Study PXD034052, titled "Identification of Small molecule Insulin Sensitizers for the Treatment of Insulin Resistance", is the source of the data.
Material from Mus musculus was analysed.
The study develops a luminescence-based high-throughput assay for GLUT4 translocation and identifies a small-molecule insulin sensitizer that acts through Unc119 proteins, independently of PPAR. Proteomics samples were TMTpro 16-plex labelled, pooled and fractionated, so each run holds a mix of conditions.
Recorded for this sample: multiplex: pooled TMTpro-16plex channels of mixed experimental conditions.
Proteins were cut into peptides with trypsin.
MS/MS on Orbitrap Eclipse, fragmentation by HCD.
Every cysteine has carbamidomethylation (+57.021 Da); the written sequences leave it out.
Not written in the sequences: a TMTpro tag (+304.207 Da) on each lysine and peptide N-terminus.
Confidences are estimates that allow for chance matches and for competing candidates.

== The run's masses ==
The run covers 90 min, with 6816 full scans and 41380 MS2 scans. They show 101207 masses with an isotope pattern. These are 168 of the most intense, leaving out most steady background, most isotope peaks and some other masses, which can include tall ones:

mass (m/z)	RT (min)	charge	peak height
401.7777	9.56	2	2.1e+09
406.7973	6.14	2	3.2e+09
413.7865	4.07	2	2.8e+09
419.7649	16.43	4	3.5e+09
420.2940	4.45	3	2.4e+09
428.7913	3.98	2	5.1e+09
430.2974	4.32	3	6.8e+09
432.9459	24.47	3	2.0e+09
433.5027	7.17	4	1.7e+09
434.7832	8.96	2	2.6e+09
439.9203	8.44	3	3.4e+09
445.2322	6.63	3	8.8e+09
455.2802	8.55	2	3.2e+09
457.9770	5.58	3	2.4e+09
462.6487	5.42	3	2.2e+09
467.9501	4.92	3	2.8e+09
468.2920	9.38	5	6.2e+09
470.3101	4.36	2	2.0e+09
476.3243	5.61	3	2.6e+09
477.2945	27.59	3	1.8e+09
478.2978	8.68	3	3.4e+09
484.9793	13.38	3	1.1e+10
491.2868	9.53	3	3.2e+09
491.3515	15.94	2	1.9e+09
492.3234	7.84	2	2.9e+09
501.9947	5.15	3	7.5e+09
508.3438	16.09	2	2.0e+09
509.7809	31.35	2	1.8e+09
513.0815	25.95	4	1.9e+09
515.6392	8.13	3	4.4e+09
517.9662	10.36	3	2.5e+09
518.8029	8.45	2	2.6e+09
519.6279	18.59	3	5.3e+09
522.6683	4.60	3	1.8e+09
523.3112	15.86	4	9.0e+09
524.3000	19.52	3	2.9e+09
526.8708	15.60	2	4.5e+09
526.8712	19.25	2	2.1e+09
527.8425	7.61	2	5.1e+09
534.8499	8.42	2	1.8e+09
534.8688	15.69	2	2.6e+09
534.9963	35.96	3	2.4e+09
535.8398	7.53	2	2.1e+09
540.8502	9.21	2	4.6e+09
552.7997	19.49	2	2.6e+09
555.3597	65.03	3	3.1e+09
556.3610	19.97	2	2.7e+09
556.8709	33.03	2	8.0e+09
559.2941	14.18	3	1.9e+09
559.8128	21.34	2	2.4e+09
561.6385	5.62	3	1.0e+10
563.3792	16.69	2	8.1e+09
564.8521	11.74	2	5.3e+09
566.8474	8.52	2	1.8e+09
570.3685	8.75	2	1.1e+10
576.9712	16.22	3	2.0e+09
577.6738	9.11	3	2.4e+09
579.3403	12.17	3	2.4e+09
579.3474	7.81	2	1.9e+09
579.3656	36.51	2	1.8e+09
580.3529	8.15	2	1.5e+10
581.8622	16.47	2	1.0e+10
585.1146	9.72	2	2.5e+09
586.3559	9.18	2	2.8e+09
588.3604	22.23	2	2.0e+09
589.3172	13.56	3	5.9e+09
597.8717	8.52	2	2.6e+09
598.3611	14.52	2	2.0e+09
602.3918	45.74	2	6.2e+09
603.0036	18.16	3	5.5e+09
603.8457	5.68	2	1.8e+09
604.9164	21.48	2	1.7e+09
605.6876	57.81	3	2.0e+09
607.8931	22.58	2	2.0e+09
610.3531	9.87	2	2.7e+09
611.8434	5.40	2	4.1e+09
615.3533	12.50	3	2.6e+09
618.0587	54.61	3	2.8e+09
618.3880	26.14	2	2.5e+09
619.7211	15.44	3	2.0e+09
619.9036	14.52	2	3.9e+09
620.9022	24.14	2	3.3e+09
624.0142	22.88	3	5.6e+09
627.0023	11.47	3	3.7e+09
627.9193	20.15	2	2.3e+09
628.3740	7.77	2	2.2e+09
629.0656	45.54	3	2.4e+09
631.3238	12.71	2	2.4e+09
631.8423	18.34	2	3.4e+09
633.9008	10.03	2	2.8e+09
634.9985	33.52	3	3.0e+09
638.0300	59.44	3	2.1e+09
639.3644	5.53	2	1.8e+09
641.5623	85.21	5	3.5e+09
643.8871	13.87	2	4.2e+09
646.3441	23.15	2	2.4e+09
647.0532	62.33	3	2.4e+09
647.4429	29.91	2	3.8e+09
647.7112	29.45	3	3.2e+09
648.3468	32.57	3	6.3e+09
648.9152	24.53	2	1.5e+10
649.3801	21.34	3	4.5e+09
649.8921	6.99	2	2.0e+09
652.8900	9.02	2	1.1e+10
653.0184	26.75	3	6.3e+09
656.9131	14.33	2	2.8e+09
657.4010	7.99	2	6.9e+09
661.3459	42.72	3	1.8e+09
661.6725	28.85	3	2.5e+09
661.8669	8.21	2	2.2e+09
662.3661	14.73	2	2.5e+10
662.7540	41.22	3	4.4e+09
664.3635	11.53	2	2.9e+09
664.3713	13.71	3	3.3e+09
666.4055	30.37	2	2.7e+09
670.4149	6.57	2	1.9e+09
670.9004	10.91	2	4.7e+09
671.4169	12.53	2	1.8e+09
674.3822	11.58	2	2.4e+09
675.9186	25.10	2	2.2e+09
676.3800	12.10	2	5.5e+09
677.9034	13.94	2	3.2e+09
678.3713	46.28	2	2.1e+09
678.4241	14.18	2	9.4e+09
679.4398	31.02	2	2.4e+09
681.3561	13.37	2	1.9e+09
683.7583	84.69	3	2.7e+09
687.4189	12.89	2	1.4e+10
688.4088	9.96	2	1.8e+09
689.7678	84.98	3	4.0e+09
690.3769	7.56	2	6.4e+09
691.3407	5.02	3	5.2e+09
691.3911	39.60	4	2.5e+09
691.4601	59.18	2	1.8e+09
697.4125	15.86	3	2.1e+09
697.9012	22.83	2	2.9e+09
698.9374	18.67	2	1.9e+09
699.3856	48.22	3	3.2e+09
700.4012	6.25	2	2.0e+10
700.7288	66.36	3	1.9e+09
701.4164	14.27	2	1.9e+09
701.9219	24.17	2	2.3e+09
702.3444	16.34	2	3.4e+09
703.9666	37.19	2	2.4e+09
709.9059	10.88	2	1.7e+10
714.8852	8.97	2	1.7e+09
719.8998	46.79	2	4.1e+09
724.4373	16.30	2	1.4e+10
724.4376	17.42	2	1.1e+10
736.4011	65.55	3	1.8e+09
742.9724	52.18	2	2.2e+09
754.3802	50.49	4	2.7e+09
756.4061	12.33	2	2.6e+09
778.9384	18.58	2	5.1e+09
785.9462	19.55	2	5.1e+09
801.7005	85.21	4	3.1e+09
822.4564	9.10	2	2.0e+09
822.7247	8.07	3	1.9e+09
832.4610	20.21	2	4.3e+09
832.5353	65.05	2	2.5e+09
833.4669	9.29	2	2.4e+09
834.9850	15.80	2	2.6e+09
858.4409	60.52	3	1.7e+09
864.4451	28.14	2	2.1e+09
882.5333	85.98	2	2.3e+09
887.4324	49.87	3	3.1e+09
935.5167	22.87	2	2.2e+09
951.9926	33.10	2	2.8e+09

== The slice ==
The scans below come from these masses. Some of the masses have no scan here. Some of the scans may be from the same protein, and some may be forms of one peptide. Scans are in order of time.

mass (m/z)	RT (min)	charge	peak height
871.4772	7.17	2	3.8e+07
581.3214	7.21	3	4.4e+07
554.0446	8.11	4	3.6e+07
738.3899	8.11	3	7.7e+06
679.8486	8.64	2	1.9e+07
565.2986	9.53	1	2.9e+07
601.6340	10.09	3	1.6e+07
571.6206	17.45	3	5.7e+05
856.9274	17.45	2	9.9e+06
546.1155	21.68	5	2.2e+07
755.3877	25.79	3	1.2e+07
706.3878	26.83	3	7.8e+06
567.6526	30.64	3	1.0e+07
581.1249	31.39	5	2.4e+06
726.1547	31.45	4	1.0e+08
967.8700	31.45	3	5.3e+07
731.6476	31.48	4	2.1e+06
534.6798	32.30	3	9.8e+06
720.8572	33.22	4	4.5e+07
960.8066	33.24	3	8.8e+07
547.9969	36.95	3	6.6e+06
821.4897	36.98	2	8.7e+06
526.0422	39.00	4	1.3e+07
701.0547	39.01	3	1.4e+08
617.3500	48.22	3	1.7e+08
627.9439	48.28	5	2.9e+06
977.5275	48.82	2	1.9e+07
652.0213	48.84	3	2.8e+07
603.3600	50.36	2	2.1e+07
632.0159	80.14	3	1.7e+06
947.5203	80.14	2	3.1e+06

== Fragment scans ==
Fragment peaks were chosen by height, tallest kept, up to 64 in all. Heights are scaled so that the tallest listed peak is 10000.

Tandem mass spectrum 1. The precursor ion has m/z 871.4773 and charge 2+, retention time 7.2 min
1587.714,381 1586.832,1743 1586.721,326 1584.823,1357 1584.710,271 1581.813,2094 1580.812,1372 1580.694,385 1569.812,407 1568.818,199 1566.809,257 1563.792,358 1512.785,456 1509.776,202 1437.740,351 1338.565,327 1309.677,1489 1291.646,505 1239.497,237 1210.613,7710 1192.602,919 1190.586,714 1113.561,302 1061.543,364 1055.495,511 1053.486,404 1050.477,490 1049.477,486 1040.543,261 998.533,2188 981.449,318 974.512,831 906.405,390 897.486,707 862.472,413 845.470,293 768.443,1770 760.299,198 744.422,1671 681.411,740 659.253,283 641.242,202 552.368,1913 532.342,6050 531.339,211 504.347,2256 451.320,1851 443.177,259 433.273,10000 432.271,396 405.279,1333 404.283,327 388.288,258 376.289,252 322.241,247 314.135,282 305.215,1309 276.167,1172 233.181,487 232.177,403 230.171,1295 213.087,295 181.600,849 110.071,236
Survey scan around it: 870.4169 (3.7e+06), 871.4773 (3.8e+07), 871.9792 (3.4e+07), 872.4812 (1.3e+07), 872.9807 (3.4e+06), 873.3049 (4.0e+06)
Best match: QVPDTESETK
Posterior probability: 0.99
Ions assigned:
b1	433.273
y8	1210.613
b2	532.342
a2	504.347
y6	998.533
y2	552.368
y1	451.320
y4	768.443
b4	744.422
y9	1309.677
a1	405.279
tag ion	305.215
y8-H2O	1192.602
b6	974.512
y3	681.411
b8	1190.586
y5	897.486
b9	1291.646
parent-H2O++	862.472
b7	1061.543
y7	1113.561
internal-PD	213.087
b5	845.470
internal-PDTESE	659.253
internal-PDT	314.135
internal-PDTE	443.177

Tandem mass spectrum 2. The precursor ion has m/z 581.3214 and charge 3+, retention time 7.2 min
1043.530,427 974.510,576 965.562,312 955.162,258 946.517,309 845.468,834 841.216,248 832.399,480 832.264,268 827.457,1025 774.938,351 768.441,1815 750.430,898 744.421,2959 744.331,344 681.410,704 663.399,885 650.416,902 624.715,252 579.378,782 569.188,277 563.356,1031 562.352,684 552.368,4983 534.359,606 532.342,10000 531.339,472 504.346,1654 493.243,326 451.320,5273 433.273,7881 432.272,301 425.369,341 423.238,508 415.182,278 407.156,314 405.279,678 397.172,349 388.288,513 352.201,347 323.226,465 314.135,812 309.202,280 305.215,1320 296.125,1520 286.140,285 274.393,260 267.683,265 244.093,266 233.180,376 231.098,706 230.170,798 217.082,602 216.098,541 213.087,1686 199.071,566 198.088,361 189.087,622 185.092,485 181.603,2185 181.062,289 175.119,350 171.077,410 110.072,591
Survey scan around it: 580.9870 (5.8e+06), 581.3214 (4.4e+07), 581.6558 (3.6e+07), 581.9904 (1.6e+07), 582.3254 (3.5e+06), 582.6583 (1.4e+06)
The same neutral mass as scan 1, in a different charge state and at about the same time. The peaks in common include that scan's b2, b4, b5, b6, y1, y2, y3 and y4.
Best match: QVPDTESETK
Posterior probability: 0.99
Ions assigned:
b2	532.342
b1	433.273
y1	451.320
y2	552.368
b4	744.421
y4	768.441
internal-PD	213.087
a2	504.346
internal-PDT-H2O	296.125
tag ion	305.215
b5-H2O	827.457
y4-H2O	750.430
y3-H2O	663.399
b5	845.468
internal-PDT	314.135
internal-TE	231.098
y3	681.410
a1	405.279
internal-DT-CO	189.087
y2-H2O	534.359
internal-DT	217.082
b6	974.510
internal-DT-H2O	199.071
internal-PD-CO	185.092
b7-H2O	1043.530
a6	946.517
y2-H2O++	267.683

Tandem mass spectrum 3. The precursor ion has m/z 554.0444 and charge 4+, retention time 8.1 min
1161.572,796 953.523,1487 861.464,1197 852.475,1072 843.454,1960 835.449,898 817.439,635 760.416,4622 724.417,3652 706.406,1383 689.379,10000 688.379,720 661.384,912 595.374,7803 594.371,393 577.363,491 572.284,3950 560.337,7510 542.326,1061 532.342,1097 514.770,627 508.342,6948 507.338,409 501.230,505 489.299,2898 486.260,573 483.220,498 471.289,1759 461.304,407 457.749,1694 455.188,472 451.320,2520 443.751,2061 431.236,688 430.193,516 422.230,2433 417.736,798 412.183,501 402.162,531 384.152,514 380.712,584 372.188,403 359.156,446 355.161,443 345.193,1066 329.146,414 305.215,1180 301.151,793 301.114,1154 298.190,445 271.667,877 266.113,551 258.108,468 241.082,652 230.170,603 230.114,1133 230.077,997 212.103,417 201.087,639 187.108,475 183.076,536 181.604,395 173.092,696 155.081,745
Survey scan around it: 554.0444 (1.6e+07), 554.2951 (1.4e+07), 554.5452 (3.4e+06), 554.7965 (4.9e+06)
Best match: PSAEATAGGDVTQESGK
Posterior probability: 0.99
Ions assigned:
b4	689.379
y3	595.374
b3	560.337
y2	508.342
b5	760.416
y4	724.417
b2	489.299
y1	451.320
b6-H2O	843.454
b2-H2O	471.289
y6	953.523
y4-H2O	706.406
b6	861.464
tag ion	305.215
internal-AGGD	301.114
internal-TQ	230.114
a3	532.342
y5	852.475
b3-H2O	542.326
internal-GGD	230.077
a4	661.384
y5-NH3	835.449
y5-H2O++	417.736
b10	1161.572
internal-ATAG	301.151
internal-AT-H2O	155.081
internal-AT	173.092
internal-AE	201.087
internal-AE-H2O	183.076
internal-QESG	402.162
y3-H2O	577.363
internal-QE	258.108
internal-TQE	359.156
y3++	298.190
internal-TQ-H2O	212.103
internal-GGDV	329.146
a2	461.304

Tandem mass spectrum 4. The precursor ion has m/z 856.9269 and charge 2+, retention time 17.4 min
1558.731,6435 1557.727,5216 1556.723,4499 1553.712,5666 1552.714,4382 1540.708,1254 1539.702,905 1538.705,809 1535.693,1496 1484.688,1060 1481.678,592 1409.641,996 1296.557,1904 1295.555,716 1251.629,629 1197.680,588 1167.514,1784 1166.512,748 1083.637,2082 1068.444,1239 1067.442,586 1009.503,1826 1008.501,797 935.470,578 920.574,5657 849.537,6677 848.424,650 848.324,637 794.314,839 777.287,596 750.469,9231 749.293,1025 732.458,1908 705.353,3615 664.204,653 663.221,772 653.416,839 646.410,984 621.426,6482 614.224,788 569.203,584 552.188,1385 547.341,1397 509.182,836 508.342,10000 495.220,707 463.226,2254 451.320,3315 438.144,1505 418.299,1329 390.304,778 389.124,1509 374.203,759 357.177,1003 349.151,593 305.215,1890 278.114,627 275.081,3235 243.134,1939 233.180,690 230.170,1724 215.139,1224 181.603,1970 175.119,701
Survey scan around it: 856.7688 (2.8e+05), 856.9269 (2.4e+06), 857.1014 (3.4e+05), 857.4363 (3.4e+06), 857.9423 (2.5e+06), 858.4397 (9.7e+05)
Best match: LEVSCDLESGGSR
Posterior probability: 0.85
Ions assigned:
y7	705.353
y5	463.226
tag ion	305.215
b2	547.341
b1	418.299
b3	646.410
b6	1008.501
a1	390.304
y11	1166.512
y12	1295.555
y1	175.119
y10	1067.442

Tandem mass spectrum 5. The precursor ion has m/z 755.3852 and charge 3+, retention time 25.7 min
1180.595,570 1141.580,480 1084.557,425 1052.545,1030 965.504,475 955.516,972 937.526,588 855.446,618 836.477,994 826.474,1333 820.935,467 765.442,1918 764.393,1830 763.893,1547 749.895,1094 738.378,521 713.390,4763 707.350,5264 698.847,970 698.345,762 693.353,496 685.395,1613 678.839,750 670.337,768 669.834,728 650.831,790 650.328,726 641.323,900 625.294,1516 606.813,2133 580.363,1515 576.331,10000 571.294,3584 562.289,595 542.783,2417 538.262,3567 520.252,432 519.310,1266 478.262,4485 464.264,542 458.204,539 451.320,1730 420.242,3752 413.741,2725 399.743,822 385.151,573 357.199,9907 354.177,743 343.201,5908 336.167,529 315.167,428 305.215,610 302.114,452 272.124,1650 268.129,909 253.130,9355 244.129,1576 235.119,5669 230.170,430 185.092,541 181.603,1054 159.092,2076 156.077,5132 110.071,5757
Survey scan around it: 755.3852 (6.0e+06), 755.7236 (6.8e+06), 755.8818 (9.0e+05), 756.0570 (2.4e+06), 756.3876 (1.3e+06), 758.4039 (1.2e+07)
Best match: DVGHLEEGASGGLLSPSTPH
Posterior probability: 0.99
Ions assigned:
b3	576.331
b4++	357.199
y2	253.130
imm. H	110.071
y2-H2O	235.119
b12++	707.350
y1	156.077
b4	713.390
b6++	478.262
b1	420.242
b8++	571.294
y5	538.262
b5++	413.741
b7++	542.783
b9++	606.813
b13++ iso1	764.393
internal-SPS	272.124
a4	685.395
b13++	763.893
y6	625.294
b5	826.474
b2	519.310
y11	1052.545
b6	955.516
b12-H2O++ iso1	698.847
b10-H2O++	641.323
b10++ iso1	650.831
b11-H2O++ iso1	670.337
b12-H2O++	698.345
b11++	678.839
y3	354.177
b11-H2O++	669.834
b10++	650.328
tag ion	305.215
y12++	562.289
y13	1180.595
internal-SP	185.092
y3-H2O	336.167
y7	738.378
b8	1141.580
y10	965.504
y5-H2O	520.252
internal-SGGL	315.167
b7	1084.557

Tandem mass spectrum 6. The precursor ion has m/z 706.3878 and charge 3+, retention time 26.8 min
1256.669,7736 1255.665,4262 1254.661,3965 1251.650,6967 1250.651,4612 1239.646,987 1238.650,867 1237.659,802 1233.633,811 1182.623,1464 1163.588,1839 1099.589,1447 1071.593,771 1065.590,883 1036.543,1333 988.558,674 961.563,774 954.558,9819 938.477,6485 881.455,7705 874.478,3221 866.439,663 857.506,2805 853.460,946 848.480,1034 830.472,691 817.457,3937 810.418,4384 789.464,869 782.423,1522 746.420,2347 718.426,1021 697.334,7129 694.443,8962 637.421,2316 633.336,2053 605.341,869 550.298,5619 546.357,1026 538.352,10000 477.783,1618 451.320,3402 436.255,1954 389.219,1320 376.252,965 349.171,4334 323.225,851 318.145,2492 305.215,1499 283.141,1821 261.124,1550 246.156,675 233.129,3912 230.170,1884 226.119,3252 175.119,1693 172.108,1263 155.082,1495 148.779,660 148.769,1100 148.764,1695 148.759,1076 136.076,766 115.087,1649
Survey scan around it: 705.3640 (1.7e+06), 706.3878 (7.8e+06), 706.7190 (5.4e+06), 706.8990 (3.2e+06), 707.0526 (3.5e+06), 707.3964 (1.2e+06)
Best match: MNM(ox)LAGPQPYGVSK
Posterior probability: 0.99
Ions assigned:
y2	538.352
y6	954.558
y4	694.443
b5	881.455
b3	697.334
b6	938.477
b2	550.298
b4	810.418
b5-CH4SO	817.457
internal-PY-CO	233.129
y1	451.320
internal-PQ	226.119
b6-CH4SO	874.478
y5	857.506
internal-PYG	318.145
b4-CH4SO	746.420
y3	637.421
b3-CH4SO	633.336
b1	436.255
b8	1163.588
internal-GPQ	283.141
y6++	477.783
internal-PY	261.124
a4	782.423
tag ion	305.215
internal-GP	155.082
b8-CH4SO	1099.589
a5	853.460
y7-NH3	1065.590
imm. Y	136.076
Apparently also in the isolation window: AGLSQSLFER (2+, m/z 706.40): y1 175.119, b3 546.357, b6 848.480, y7 866.439, b7 961.563, y9 1036.543

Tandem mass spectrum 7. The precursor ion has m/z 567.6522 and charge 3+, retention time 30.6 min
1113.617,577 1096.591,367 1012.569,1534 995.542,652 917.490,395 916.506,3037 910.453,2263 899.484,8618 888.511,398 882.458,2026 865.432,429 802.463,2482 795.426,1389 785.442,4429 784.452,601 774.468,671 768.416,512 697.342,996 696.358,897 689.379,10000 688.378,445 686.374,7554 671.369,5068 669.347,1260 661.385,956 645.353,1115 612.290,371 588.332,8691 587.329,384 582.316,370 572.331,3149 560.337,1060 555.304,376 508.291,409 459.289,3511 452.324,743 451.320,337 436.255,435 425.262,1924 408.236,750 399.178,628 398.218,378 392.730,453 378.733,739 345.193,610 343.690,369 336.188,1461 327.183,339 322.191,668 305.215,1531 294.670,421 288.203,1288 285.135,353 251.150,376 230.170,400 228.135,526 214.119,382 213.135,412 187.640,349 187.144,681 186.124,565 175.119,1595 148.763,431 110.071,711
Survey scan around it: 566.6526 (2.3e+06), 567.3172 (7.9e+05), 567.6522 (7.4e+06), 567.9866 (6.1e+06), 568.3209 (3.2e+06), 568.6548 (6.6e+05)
Best match: PGETLNVNFHLR
Posterior probability: 0.99
Ions assigned:
b4	689.379
b3	588.332
y7	899.484
y5	686.374
b4-H2O	671.369
y6	785.442
b2	459.289
y4	572.331
b6	916.506
b5	802.463
y7-NH3	882.458
y3	425.262
y1	175.119
y8	1012.569
tag ion	305.215
y2	288.203
y5-NH3	669.347
a3	560.337
a4	661.385
y3-NH3	408.236
imm. H	110.071
a5	774.468
y8-NH3	995.542
internal-NFH	399.178
b5-H2O	784.452
y9	1113.617
internal-NV-CO	186.124
internal-LN	228.135
y6-NH3	768.416
y3++	213.135
a6	888.511
internal-NV	214.119
internal-FHL	398.218
internal-HL	251.150
y4-NH3	555.304
y5++	343.690
y9-NH3	1096.591
internal-FH	285.135

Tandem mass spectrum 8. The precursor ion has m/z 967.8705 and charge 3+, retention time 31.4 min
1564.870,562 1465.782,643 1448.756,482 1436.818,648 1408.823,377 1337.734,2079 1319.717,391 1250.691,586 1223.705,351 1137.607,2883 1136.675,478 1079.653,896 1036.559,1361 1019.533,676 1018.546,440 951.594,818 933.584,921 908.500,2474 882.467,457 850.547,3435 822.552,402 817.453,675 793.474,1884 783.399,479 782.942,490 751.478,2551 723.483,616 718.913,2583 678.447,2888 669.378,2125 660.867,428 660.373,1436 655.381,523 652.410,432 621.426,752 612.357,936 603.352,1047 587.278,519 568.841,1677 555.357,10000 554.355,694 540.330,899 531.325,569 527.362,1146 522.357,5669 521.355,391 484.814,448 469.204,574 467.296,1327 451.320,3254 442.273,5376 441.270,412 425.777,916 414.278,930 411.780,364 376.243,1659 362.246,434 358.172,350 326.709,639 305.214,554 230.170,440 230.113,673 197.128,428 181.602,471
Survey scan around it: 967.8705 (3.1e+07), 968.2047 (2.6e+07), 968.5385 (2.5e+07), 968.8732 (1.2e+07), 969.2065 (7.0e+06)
Best match: HIPVVTQGSNVQSLTQDDGVAK
Posterior probability: 0.99
Ions assigned:
b2	555.357
y2	522.357
b1	442.273
b5	850.547
y1	451.320
y4	678.447
y8	1137.607
b11++	718.913
b4	751.478
y6	908.500
b10++	669.378
y5	793.474
b8++	568.841
b4++	376.243
b10-H2O++	660.373
y7	1036.559
b6-H2O++	467.296
a2	527.362
b9-H2O++	603.352
b9++	612.357
a1	414.278
b6-H2O	933.584
b5++	425.777
b7++	540.330
b7	1079.653
b6	951.594
y3	621.426
y7-NH3	1019.533
b13-H2O++	817.453
internal-TQ	230.113
b11	1436.818
y11	1465.782
b3++	326.709
a4	723.483
y9	1250.691
b7-H2O++	531.325
b12	1564.870
tag ion	305.214
b12++	782.942
y11-NH3	1448.756
b8	1136.675
y7-H2O	1018.546
b3	652.410
b10-NH3++	660.867
internal-PV	197.128
a5	822.552
a11	1408.823
b9	1223.705
internal-GSNV	358.172

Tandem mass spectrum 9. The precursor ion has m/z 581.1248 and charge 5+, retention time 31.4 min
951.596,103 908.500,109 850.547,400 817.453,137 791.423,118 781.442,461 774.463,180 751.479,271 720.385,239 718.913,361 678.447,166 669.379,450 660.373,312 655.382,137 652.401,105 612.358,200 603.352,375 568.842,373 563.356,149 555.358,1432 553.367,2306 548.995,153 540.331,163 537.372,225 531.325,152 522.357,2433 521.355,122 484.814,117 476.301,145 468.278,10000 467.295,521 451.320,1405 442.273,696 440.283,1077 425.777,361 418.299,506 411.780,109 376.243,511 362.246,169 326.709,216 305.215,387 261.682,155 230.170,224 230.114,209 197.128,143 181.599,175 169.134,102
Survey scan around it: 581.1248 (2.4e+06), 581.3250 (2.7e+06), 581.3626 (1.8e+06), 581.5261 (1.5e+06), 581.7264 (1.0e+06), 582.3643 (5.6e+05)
The same neutral mass as scan 8, in a different charge state and at about the same time. The peaks in common include scan 8's b8++, b9++, b10++, b11++, y1, y2, y4 and y6.
Best match: HIPVVTQGSNVQSLTQDDGVAK
Posterior probability: 0.99
Ions assigned:
y2	522.357
b2	555.358
y1	451.320
b1	442.273
b6-H2O++	467.295
b4++	376.243
b10++	669.379
b5	850.547
tag ion	305.215
b9-H2O++	603.352
b8++	568.842
b11++	718.913
b5++	425.777
b10-H2O++	660.373
b4	751.479
b3++	326.709
internal-TQ	230.114
b9++	612.358
y4	678.447
b7++	540.331
y2++	261.682
b7-H2O++	531.325
b6++	476.301
internal-PV	197.128
b13-H2O++	817.453
y6	908.500
b6	951.596
internal-PV-CO	169.134

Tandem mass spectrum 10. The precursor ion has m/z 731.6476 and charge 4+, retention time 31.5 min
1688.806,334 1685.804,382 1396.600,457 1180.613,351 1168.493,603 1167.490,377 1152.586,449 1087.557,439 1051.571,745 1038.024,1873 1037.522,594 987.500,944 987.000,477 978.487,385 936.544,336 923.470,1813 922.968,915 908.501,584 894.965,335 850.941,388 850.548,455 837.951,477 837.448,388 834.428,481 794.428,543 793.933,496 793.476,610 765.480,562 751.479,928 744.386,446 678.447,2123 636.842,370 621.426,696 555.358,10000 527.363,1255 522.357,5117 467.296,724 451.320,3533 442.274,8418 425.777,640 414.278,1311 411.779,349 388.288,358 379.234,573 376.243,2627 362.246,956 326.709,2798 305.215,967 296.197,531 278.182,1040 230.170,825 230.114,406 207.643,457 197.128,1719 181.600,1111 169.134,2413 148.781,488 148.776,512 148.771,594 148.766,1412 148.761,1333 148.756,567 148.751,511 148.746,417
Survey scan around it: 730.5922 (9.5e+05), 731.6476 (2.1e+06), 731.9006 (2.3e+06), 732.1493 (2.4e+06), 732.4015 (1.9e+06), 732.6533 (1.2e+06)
Best match: unknown

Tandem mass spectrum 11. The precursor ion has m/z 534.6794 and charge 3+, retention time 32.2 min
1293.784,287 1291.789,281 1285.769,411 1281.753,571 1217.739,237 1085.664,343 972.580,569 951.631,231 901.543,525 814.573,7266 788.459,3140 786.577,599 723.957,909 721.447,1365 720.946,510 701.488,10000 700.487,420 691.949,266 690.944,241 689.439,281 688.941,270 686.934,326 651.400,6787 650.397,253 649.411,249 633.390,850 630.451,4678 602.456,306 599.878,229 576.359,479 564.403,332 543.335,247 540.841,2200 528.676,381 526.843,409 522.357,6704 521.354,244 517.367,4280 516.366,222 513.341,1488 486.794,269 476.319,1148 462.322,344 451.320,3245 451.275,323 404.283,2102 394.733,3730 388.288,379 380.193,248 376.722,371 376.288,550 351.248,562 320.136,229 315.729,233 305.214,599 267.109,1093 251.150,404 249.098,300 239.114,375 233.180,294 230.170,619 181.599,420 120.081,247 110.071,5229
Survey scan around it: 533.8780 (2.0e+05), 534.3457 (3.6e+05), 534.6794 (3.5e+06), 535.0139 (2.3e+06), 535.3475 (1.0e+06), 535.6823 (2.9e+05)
Best match: VLIALHEAK
Posterior probability: 0.99
Ions assigned:
b4	701.488
b5	814.573
y3	651.400
y2	522.357
imm. H	110.071
b3	630.451
b2	517.367
y4++	394.733
y1	451.320
y4	788.459
b7++	540.841
b1	404.283
b6++	476.319
internal-HE	267.109
y3-H2O	633.390
tag ion	305.214
a5	786.577
y6	972.580
a1	376.288
y5	901.543
b8++	576.359
internal-LH	251.150
parent-H2O+++	528.676
internal-HE-CO	239.114
y7	1085.664
y5++	451.275
a3	602.456
internal-HE-H2O	249.098
y6++	486.794
internal-LHE	380.193
y7++	543.335
b6	951.631
y8++	599.878

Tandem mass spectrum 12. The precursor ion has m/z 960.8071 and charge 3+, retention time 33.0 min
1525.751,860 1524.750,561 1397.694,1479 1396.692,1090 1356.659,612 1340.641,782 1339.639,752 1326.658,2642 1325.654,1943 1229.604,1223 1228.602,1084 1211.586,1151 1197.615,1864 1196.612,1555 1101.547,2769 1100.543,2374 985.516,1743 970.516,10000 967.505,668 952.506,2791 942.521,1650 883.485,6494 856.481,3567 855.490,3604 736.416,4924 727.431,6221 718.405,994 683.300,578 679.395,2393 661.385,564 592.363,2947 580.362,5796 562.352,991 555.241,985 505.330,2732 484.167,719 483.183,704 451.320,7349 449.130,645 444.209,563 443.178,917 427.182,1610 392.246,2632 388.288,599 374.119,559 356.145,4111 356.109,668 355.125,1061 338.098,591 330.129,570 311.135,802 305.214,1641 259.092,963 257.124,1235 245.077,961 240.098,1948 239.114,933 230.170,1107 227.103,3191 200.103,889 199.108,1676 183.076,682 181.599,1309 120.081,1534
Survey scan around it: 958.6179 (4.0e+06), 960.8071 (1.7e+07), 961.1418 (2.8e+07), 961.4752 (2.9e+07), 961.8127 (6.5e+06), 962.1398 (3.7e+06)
Best match: SLSSGFSPEEAQQQDEEFEK
Posterior probability: 0.99
Ions assigned:
b7	970.516
y1	451.320
b6	883.485
y3	727.431
y2	580.362
b5	736.416
internal-PEE	356.145
a6	855.490
y4	856.481
internal-PE	227.103
b3	592.363
b7-H2O	952.506
y6 iso1	1101.547
b2	505.330
b10 iso1	1326.658
b1	392.246
b4	679.395
y6	1100.543
b10	1325.654
b9 iso1	1197.615
y5	985.516
internal-PE-CO	199.108
a7	942.521
tag ion	305.214
internal-PEEA	427.182
b9	1196.612
imm. F	120.081
b11 iso1	1397.694
internal-QQ	257.124
y7 iso1	1229.604
y7-NH3	1211.586
b11	1396.692
y7	1228.602
b5-H2O	718.405
y2-H2O	562.352
internal-PEEAQ	555.241
internal-EE	259.092
internal-DE	245.077
internal-SPEE	443.178
internal-AQ	200.103
b12 iso1	1525.751
y8-NH3 iso1	1340.641
y8-NH3	1339.639
internal-DEE-H2O	356.109
y5-H2O	967.505
y8	1356.659
internal-PEEAQQ	683.300
internal-EEA	330.129
b4-H2O	661.385
b12	1524.750
internal-DEE	374.119

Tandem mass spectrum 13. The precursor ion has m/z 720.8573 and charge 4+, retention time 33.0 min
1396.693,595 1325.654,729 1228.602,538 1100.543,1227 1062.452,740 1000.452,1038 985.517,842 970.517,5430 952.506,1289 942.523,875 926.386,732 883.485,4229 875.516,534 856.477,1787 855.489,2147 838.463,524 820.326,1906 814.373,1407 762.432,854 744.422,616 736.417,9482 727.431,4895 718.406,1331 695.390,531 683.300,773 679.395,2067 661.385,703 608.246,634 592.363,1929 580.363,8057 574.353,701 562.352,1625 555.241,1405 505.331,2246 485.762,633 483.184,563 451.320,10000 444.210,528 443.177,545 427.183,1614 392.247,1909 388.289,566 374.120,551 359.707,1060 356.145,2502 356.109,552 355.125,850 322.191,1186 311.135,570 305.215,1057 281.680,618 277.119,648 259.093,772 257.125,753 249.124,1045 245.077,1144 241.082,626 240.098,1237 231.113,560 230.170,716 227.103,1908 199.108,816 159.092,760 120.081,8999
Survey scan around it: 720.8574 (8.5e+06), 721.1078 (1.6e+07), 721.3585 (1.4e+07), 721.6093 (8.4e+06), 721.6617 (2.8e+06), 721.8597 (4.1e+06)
The same neutral mass as scan 12, at another charge and at about the same time. Shared peaks include scan 12's b11, y1, y2, y3, y4, y5, y6 and y7.
Best match: SLSSGFSPEEAQQQDEEFEK
Posterior probability: 0.99
Ions assigned:
y1	451.320
b5	736.417
imm. F	120.081
y2	580.363
b7	970.517
y3	727.431
b6	883.485
internal-PEE	356.145
b2	505.331
a6	855.489
b4	679.395
b3	592.363
b1	392.247
internal-PE	227.103
y4	856.477
y2-H2O	562.352
internal-PEEA	427.183
internal-PEEAQ	555.241
b5-H2O	718.406
b7-H2O	952.506
y6	1100.543
internal-DE	245.077
tag ion	305.215
internal-EF-CO	249.124
a7	942.523
y5	985.517
internal-PE-CO	199.108
internal-PEEAQQ	683.300
internal-EE	259.093
internal-QQ	257.125
b10	1325.654
b4-H2O	661.385
b3-H2O	574.353
internal-EF	277.119
internal-EE-H2O	241.082
y2-H2O++	281.680
b11	1396.693
internal-DEE-H2O	356.109
internal-DEE	374.120
internal-SPEE	443.177
y7	1228.602
y4-H2O	838.463

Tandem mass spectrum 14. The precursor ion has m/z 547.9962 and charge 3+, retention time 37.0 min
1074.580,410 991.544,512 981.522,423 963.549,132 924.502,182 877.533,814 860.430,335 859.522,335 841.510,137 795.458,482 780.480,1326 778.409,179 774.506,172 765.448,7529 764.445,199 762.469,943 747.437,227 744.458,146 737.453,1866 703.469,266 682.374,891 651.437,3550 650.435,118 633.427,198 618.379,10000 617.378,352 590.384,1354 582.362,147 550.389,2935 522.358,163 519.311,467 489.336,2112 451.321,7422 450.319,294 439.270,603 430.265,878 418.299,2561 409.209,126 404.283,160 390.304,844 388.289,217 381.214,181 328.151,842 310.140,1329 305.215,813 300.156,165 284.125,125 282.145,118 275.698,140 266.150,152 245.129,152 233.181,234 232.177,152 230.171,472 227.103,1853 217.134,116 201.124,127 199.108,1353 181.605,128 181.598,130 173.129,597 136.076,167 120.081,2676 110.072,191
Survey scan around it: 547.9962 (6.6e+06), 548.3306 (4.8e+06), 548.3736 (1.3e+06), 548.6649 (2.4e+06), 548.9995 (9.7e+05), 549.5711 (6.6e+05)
Best match: IAEFPETVK
Posterior probability: 0.99
Ions assigned:
b3	618.379
b4	765.448
y1	451.321
y3	651.437
y2	550.389
imm. F	120.081
b1	418.299
b2	489.336
a4	737.453
internal-PE	227.103
a3	590.384
internal-PE-CO	199.108
internal-PET-H2O	310.140
y4	780.480
y4-H2O	762.469
y5-H2O++	430.265
a1	390.304
internal-PET	328.151
y5	877.533
tag ion	305.215
y5++	439.270
internal-TV-CO	173.129
b6	991.544
b7-H2O	1074.580
y5-H2O	859.522
b4-H2O	747.437
y3-H2O	633.427
internal-FP	245.129
y2++	275.698
a6	963.549
internal-TV	201.124
internal-FP-CO	217.134

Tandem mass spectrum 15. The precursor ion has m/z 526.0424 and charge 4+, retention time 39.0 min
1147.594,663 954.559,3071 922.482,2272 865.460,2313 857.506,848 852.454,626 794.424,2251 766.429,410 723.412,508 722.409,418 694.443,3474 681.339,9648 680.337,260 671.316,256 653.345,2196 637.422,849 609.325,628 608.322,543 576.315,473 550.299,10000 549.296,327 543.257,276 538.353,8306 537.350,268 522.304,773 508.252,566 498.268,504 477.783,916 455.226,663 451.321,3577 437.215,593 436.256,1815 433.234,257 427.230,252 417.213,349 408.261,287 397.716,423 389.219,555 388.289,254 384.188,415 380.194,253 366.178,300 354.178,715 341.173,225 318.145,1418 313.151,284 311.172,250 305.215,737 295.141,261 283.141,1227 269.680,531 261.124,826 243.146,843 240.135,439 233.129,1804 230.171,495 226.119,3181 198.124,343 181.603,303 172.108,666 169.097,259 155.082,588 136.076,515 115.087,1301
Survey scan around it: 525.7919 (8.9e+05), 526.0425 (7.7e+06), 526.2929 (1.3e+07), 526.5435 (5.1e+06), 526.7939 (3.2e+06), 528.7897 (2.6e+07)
Compared with scan 6, the neutral mass is about 16.00 Da lighter. The peaks in common include scan 6's b2, y1, y2, y3, y4, y5, y6 and y6++. Shifted by that mass: scan 6's b3 to 681.339, b4 to 794.424, b5 to 865.460, b6 to 922.482, b8 to 1147.594.
Best match: MNMLAGPQPYGVSK
Posterior probability: 0.99
Ions assigned:
b2	550.299
b3	681.339
y2	538.353
y1	451.321
y4	694.443
internal-PQ	226.119
y6	954.559
b5	865.460
b6	922.482
b4	794.424
a3	653.345
b1	436.256
internal-PY-CO	233.129
internal-PYG	318.145
internal-GPQ	283.141
y6++	477.783
y3	637.422
y5	857.506
internal-PY	261.124
a2	522.304
tag ion	305.215
internal-AGPQ	354.178
b8	1147.594
internal-GP	155.082
y2++	269.680
imm. Y	136.076
a4	766.429
internal-PYGV	417.213
internal-PQ-CO	198.124
a1	408.261
internal-PQPYG	543.257
internal-GPQP	380.194

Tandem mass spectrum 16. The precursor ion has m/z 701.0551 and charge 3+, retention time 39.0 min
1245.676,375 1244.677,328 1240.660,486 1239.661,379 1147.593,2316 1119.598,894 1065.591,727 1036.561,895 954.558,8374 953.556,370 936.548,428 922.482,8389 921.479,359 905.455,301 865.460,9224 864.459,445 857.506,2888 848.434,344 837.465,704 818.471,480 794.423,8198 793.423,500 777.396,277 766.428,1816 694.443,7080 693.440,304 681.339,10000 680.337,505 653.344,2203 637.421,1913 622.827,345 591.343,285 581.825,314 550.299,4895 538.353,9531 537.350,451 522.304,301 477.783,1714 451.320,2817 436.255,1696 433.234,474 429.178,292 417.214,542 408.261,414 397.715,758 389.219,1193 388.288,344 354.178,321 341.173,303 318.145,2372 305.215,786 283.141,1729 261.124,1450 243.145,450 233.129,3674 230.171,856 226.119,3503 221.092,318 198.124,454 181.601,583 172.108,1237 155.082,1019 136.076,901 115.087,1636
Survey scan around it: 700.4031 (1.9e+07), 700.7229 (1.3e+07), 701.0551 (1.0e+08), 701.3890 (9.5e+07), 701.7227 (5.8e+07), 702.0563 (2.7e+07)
The same neutral mass as scan 15, in a different charge state and at about the same time. Shared peaks include scan 15's b8, y1, y2, y3, y4, y5, y6 and y6++.
Best match: MNMLAGPQPYGVSK
Posterior probability: 0.99
Ions assigned:
b3	681.339
y2	538.353
b5	865.460
b6	922.482
y6	954.558
b4	794.423
y4	694.443
b2	550.299
internal-PY-CO	233.129
internal-PQ	226.119
y5	857.506
y1	451.320
internal-PYG	318.145
b8	1147.593
a3	653.344
y3	637.421
a4	766.428
internal-GPQ	283.141
y6++	477.783
b1	436.255
internal-PY	261.124
internal-GP	155.082
imm. Y	136.076
a8	1119.598
tag ion	305.215
y7-NH3	1065.591
a5	837.465
internal-PYGV	417.214
internal-PQ-CO	198.124
y6-H2O	936.548
a1	408.261
b5-NH3	848.434
internal-AGPQ	354.178
internal-YG	221.092
y8-NH3++	581.825
a2	522.304
b6-NH3	905.455
b4-NH3	777.396

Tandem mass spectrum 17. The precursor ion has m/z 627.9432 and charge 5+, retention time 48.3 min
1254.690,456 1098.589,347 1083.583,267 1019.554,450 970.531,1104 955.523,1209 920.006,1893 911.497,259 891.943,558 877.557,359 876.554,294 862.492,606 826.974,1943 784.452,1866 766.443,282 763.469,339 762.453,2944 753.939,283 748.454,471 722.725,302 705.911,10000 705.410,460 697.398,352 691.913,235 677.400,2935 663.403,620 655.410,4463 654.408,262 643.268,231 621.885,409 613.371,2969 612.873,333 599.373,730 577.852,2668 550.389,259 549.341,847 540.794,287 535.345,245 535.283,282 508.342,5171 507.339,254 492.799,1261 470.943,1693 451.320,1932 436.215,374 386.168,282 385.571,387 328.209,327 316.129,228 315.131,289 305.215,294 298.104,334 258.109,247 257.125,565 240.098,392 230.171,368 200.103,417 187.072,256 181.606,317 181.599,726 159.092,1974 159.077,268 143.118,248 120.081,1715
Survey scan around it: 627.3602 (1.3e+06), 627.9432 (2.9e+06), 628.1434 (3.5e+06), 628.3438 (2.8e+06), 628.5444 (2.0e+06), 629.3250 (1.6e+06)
Best match: AVGRPAQLGAQGLEADAQQWEFGK
Posterior probability: 0.99
Ions assigned:
b12++	705.911
y2	508.342
y3	655.410
b10++	613.371
b13++	762.453
b11++	677.400
b9++	577.852
imm. W	159.092
b14++	826.974
y1	451.320
b16++	920.006
y4	784.452
imm. F	120.081
b7++	492.799
b17++	955.523
y5	970.531
b8++	549.341
b15++	862.492
internal-QQ	257.125
b18++	1019.554
internal-AQ	200.103
b12-NH3++	697.398
y6	1098.589
y3++	328.209
tag ion	305.215
internal-DAQ	315.131
y6-H2O++	540.794
b13-NH3++	753.939
y4-H2O	766.443
internal-ADAQ	386.168
internal-AD-CO	159.077
b19++	1083.583
b16-NH3++	911.497
internal-AD	187.072
internal-ADA	258.109
internal-WE	316.129

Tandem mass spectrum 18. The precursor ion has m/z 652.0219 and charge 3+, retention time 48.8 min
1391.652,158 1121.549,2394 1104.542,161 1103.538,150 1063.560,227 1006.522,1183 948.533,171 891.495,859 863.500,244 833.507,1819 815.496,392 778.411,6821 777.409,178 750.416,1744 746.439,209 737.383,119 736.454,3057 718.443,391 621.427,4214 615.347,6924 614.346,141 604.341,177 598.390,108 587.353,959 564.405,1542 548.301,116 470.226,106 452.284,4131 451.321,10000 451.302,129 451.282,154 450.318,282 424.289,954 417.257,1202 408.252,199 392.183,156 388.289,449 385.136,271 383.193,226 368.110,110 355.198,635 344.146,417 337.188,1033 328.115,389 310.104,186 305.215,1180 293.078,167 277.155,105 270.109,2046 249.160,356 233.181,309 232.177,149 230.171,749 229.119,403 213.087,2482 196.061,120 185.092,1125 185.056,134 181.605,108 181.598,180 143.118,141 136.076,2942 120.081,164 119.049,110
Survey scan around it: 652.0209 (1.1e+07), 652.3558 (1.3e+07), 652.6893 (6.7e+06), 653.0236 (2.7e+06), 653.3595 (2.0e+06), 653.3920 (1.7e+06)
Best match: FYYIDDPDGLK
Posterior probability: 0.99
Ions assigned:
y1	451.321
b2	615.347
b3	778.411
y3	621.427
b1	452.284
y4	736.454
imm. Y	136.076
internal-DP	213.087
b6	1121.549
internal-PDG	270.109
y5	833.507
a3	750.416
y2	564.405
y5++	417.257
b5	1006.522
tag ion	305.215
internal-DP-CO	185.092
a2	587.353
a1	424.289
b4	891.495
internal-IDD	344.146
internal-ID	229.119
y5-H2O	815.496
y4-H2O	718.443
internal-DDP	328.115
internal-YI-CO	249.160
internal-DPDG	385.136
a4	863.500
y7	1063.560
internal-PDGL	383.193
y5-H2O++	408.252
y6	948.533
imm. F	120.081
b6-H2O iso1	1104.542
internal-YID	392.183
b6-H2O	1103.538
internal-YI	277.155

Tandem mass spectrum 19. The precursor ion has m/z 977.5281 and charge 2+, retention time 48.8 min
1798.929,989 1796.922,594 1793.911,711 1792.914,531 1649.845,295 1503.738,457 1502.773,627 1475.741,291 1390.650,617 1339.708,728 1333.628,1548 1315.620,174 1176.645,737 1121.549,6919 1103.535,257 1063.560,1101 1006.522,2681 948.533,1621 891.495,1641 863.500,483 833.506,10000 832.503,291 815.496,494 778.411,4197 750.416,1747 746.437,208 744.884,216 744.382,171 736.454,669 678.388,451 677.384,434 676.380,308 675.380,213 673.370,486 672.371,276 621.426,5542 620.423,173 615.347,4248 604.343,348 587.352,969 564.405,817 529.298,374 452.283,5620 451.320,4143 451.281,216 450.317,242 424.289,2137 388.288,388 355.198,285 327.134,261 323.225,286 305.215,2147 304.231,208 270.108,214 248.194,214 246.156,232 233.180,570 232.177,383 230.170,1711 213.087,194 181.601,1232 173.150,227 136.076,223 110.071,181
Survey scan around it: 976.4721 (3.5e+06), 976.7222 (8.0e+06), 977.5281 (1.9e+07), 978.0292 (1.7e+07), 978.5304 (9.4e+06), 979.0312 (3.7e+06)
Same neutral mass as scan 18, in a different charge state and at about the same time. The peaks in common include that scan's b6, y1, y2, y3, y4, y5, y6 and y7.
Best match: FYYIDDPDGLK
Posterior probability: 0.99
Ions assigned:
y5	833.506
b6	1121.549
b1	452.283
y3	621.426
b2	615.347
b3	778.411
y1	451.320
b5	1006.522
tag ion	305.215
a1	424.289
a3	750.416
b4	891.495
y6	948.533
b8	1333.628
y7	1063.560
a2	587.352
y2	564.405
y8	1176.645
y9	1339.708
y4	736.454
y10	1502.773
b9	1390.650
y5-H2O	815.496
a4	863.500
b10	1503.738
a10	1475.741
internal-YY	327.134
b6-H2O	1103.535
imm. Y	136.076
internal-PDG	270.108
internal-DP	213.087
b8-H2O	1315.620

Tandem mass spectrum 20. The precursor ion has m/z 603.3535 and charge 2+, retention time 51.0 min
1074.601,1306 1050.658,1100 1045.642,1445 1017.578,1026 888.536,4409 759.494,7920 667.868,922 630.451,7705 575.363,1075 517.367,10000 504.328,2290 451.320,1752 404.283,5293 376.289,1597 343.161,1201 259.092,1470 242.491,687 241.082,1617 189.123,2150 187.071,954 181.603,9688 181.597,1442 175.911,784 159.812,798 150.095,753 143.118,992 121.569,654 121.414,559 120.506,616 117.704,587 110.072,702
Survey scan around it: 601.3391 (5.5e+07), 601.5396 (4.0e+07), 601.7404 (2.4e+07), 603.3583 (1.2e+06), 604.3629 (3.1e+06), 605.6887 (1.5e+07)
Best match: VLLEEEGL
Posterior probability: 0.99
Ions assigned:
b2	517.367
b4	759.494
b3	630.451
b1	404.283
b5	888.536
y2	189.123
internal-EE-H2O	241.082
a1	376.289
internal-EE	259.092
b7	1074.601
b6	1017.578
internal-EG	187.071

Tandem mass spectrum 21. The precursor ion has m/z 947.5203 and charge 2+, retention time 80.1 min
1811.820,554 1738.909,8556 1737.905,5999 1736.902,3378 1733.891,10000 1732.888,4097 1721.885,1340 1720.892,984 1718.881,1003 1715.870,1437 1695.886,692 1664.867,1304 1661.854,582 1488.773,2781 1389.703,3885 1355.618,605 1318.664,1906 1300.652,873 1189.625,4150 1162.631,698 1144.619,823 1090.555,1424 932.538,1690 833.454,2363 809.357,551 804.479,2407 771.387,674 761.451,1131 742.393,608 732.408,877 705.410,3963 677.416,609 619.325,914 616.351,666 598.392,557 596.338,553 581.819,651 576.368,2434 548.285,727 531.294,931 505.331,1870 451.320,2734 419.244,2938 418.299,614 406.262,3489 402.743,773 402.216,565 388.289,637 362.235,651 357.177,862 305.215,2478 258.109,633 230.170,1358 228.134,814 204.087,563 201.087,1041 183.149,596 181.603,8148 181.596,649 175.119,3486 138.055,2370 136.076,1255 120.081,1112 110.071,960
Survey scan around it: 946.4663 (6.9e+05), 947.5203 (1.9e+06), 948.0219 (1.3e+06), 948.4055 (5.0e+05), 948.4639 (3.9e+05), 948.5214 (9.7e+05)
Best match: TVAEVQETLAEMIR
Posterior probability: 0.99
Ions assigned:
y10	1189.625
b4	705.410
y12	1389.703
b1	406.262
y1	175.119
y3	419.244
y13	1488.773
tag ion	305.215
b3	576.368
b5	804.479
y7	833.454
y11	1318.664
b2	505.331
b6	932.538
y9	1090.555
y5	619.325
y6	732.408
y11-H2O	1300.652
internal-EVQ	357.177
b8-H2O	1144.619
y4	548.285
b8	1162.631
a4	677.416
y3-NH3	402.216

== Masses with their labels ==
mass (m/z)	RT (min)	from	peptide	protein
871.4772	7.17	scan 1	QVPDTESETK	C3 of Bos taurus, a contaminant
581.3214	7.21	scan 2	QVPDTESETK	C3 of Bos taurus, a contaminant
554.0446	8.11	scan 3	PSAEATAGGDVTQESGK	Tnks1bp1
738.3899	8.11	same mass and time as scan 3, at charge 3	PSAEATAGGDVTQESGK	Tnks1bp1
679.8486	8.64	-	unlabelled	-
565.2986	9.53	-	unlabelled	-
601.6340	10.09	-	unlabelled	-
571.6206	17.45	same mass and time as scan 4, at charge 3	LEVSCDLESGGSR	Tnks1bp1
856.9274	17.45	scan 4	LEVSCDLESGGSR	Tnks1bp1
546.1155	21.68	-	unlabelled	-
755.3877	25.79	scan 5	DVGHLEEGASGGLLSPSTPH	Tnks1bp1
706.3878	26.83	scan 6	MNM(ox)LAGPQPYGVSK	Tnks1bp1
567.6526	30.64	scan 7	PGETLNVNFHLR	C3 of Bos taurus, a contaminant
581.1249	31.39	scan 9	HIPVVTQGSNVQSLTQDDGVAK	C3 of Bos taurus, a contaminant
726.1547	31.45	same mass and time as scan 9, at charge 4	HIPVVTQGSNVQSLTQDDGVAK	C3 of Bos taurus, a contaminant
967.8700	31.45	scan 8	HIPVVTQGSNVQSLTQDDGVAK	C3 of Bos taurus, a contaminant
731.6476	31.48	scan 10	unlabelled	-
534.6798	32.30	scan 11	VLIALHEAK	C3 of Bos taurus, a contaminant
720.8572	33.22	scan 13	SLSSGFSPEEAQQQDEEFEK	Tnks1bp1
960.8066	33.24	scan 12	SLSSGFSPEEAQQQDEEFEK	Tnks1bp1
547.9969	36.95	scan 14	IAEFPETVK	Gemin5
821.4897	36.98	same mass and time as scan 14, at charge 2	IAEFPETVK	Gemin5
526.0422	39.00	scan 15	MNMLAGPQPYGVSK	Tnks1bp1
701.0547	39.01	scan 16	MNMLAGPQPYGVSK	Tnks1bp1
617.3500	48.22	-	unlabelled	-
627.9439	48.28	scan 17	AVGRPAQLGAQGLEADAQQWEFGK	Tnks1bp1
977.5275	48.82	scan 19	FYYIDDPDGLK	C3 of Bos taurus, a contaminant
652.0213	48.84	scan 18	FYYIDDPDGLK	C3 of Bos taurus, a contaminant
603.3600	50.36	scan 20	VLLEEEGL	Tnks1bp1
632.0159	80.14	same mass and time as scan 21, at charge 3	TVAEVQETLAEMIR	Gemin5
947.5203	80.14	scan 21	TVAEVQETLAEMIR	Gemin5

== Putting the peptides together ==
- Scans 1, 2, 7, 8, 9, 11, 18 and 19: 5 peptides of Complement C3 (C3, Q2UVX4, Bos taurus), a common contaminant. These scans cover residues 241-251, 385-406, 465-476, 969-978 and 1146-1154 of its 1661 residues.
- Scans 3, 4, 5, 6, 12, 13, 15, 16, 17 and 20: 7 peptides of 182 kDa tankyrase-1-binding protein (Tnks1bp1, P58871). These scans cover residues 81-94, 103-119, 819-842, 974-993, 1008-1027, 1313-1325 and 1470-1477 of its 1720 residues.
- Scans 14 and 21: 2 peptides of Gem-associated protein 5 (Gemin5, B7ZN04). These scans cover residues 1363-1376 and 1440-1448 of its 1503 residues.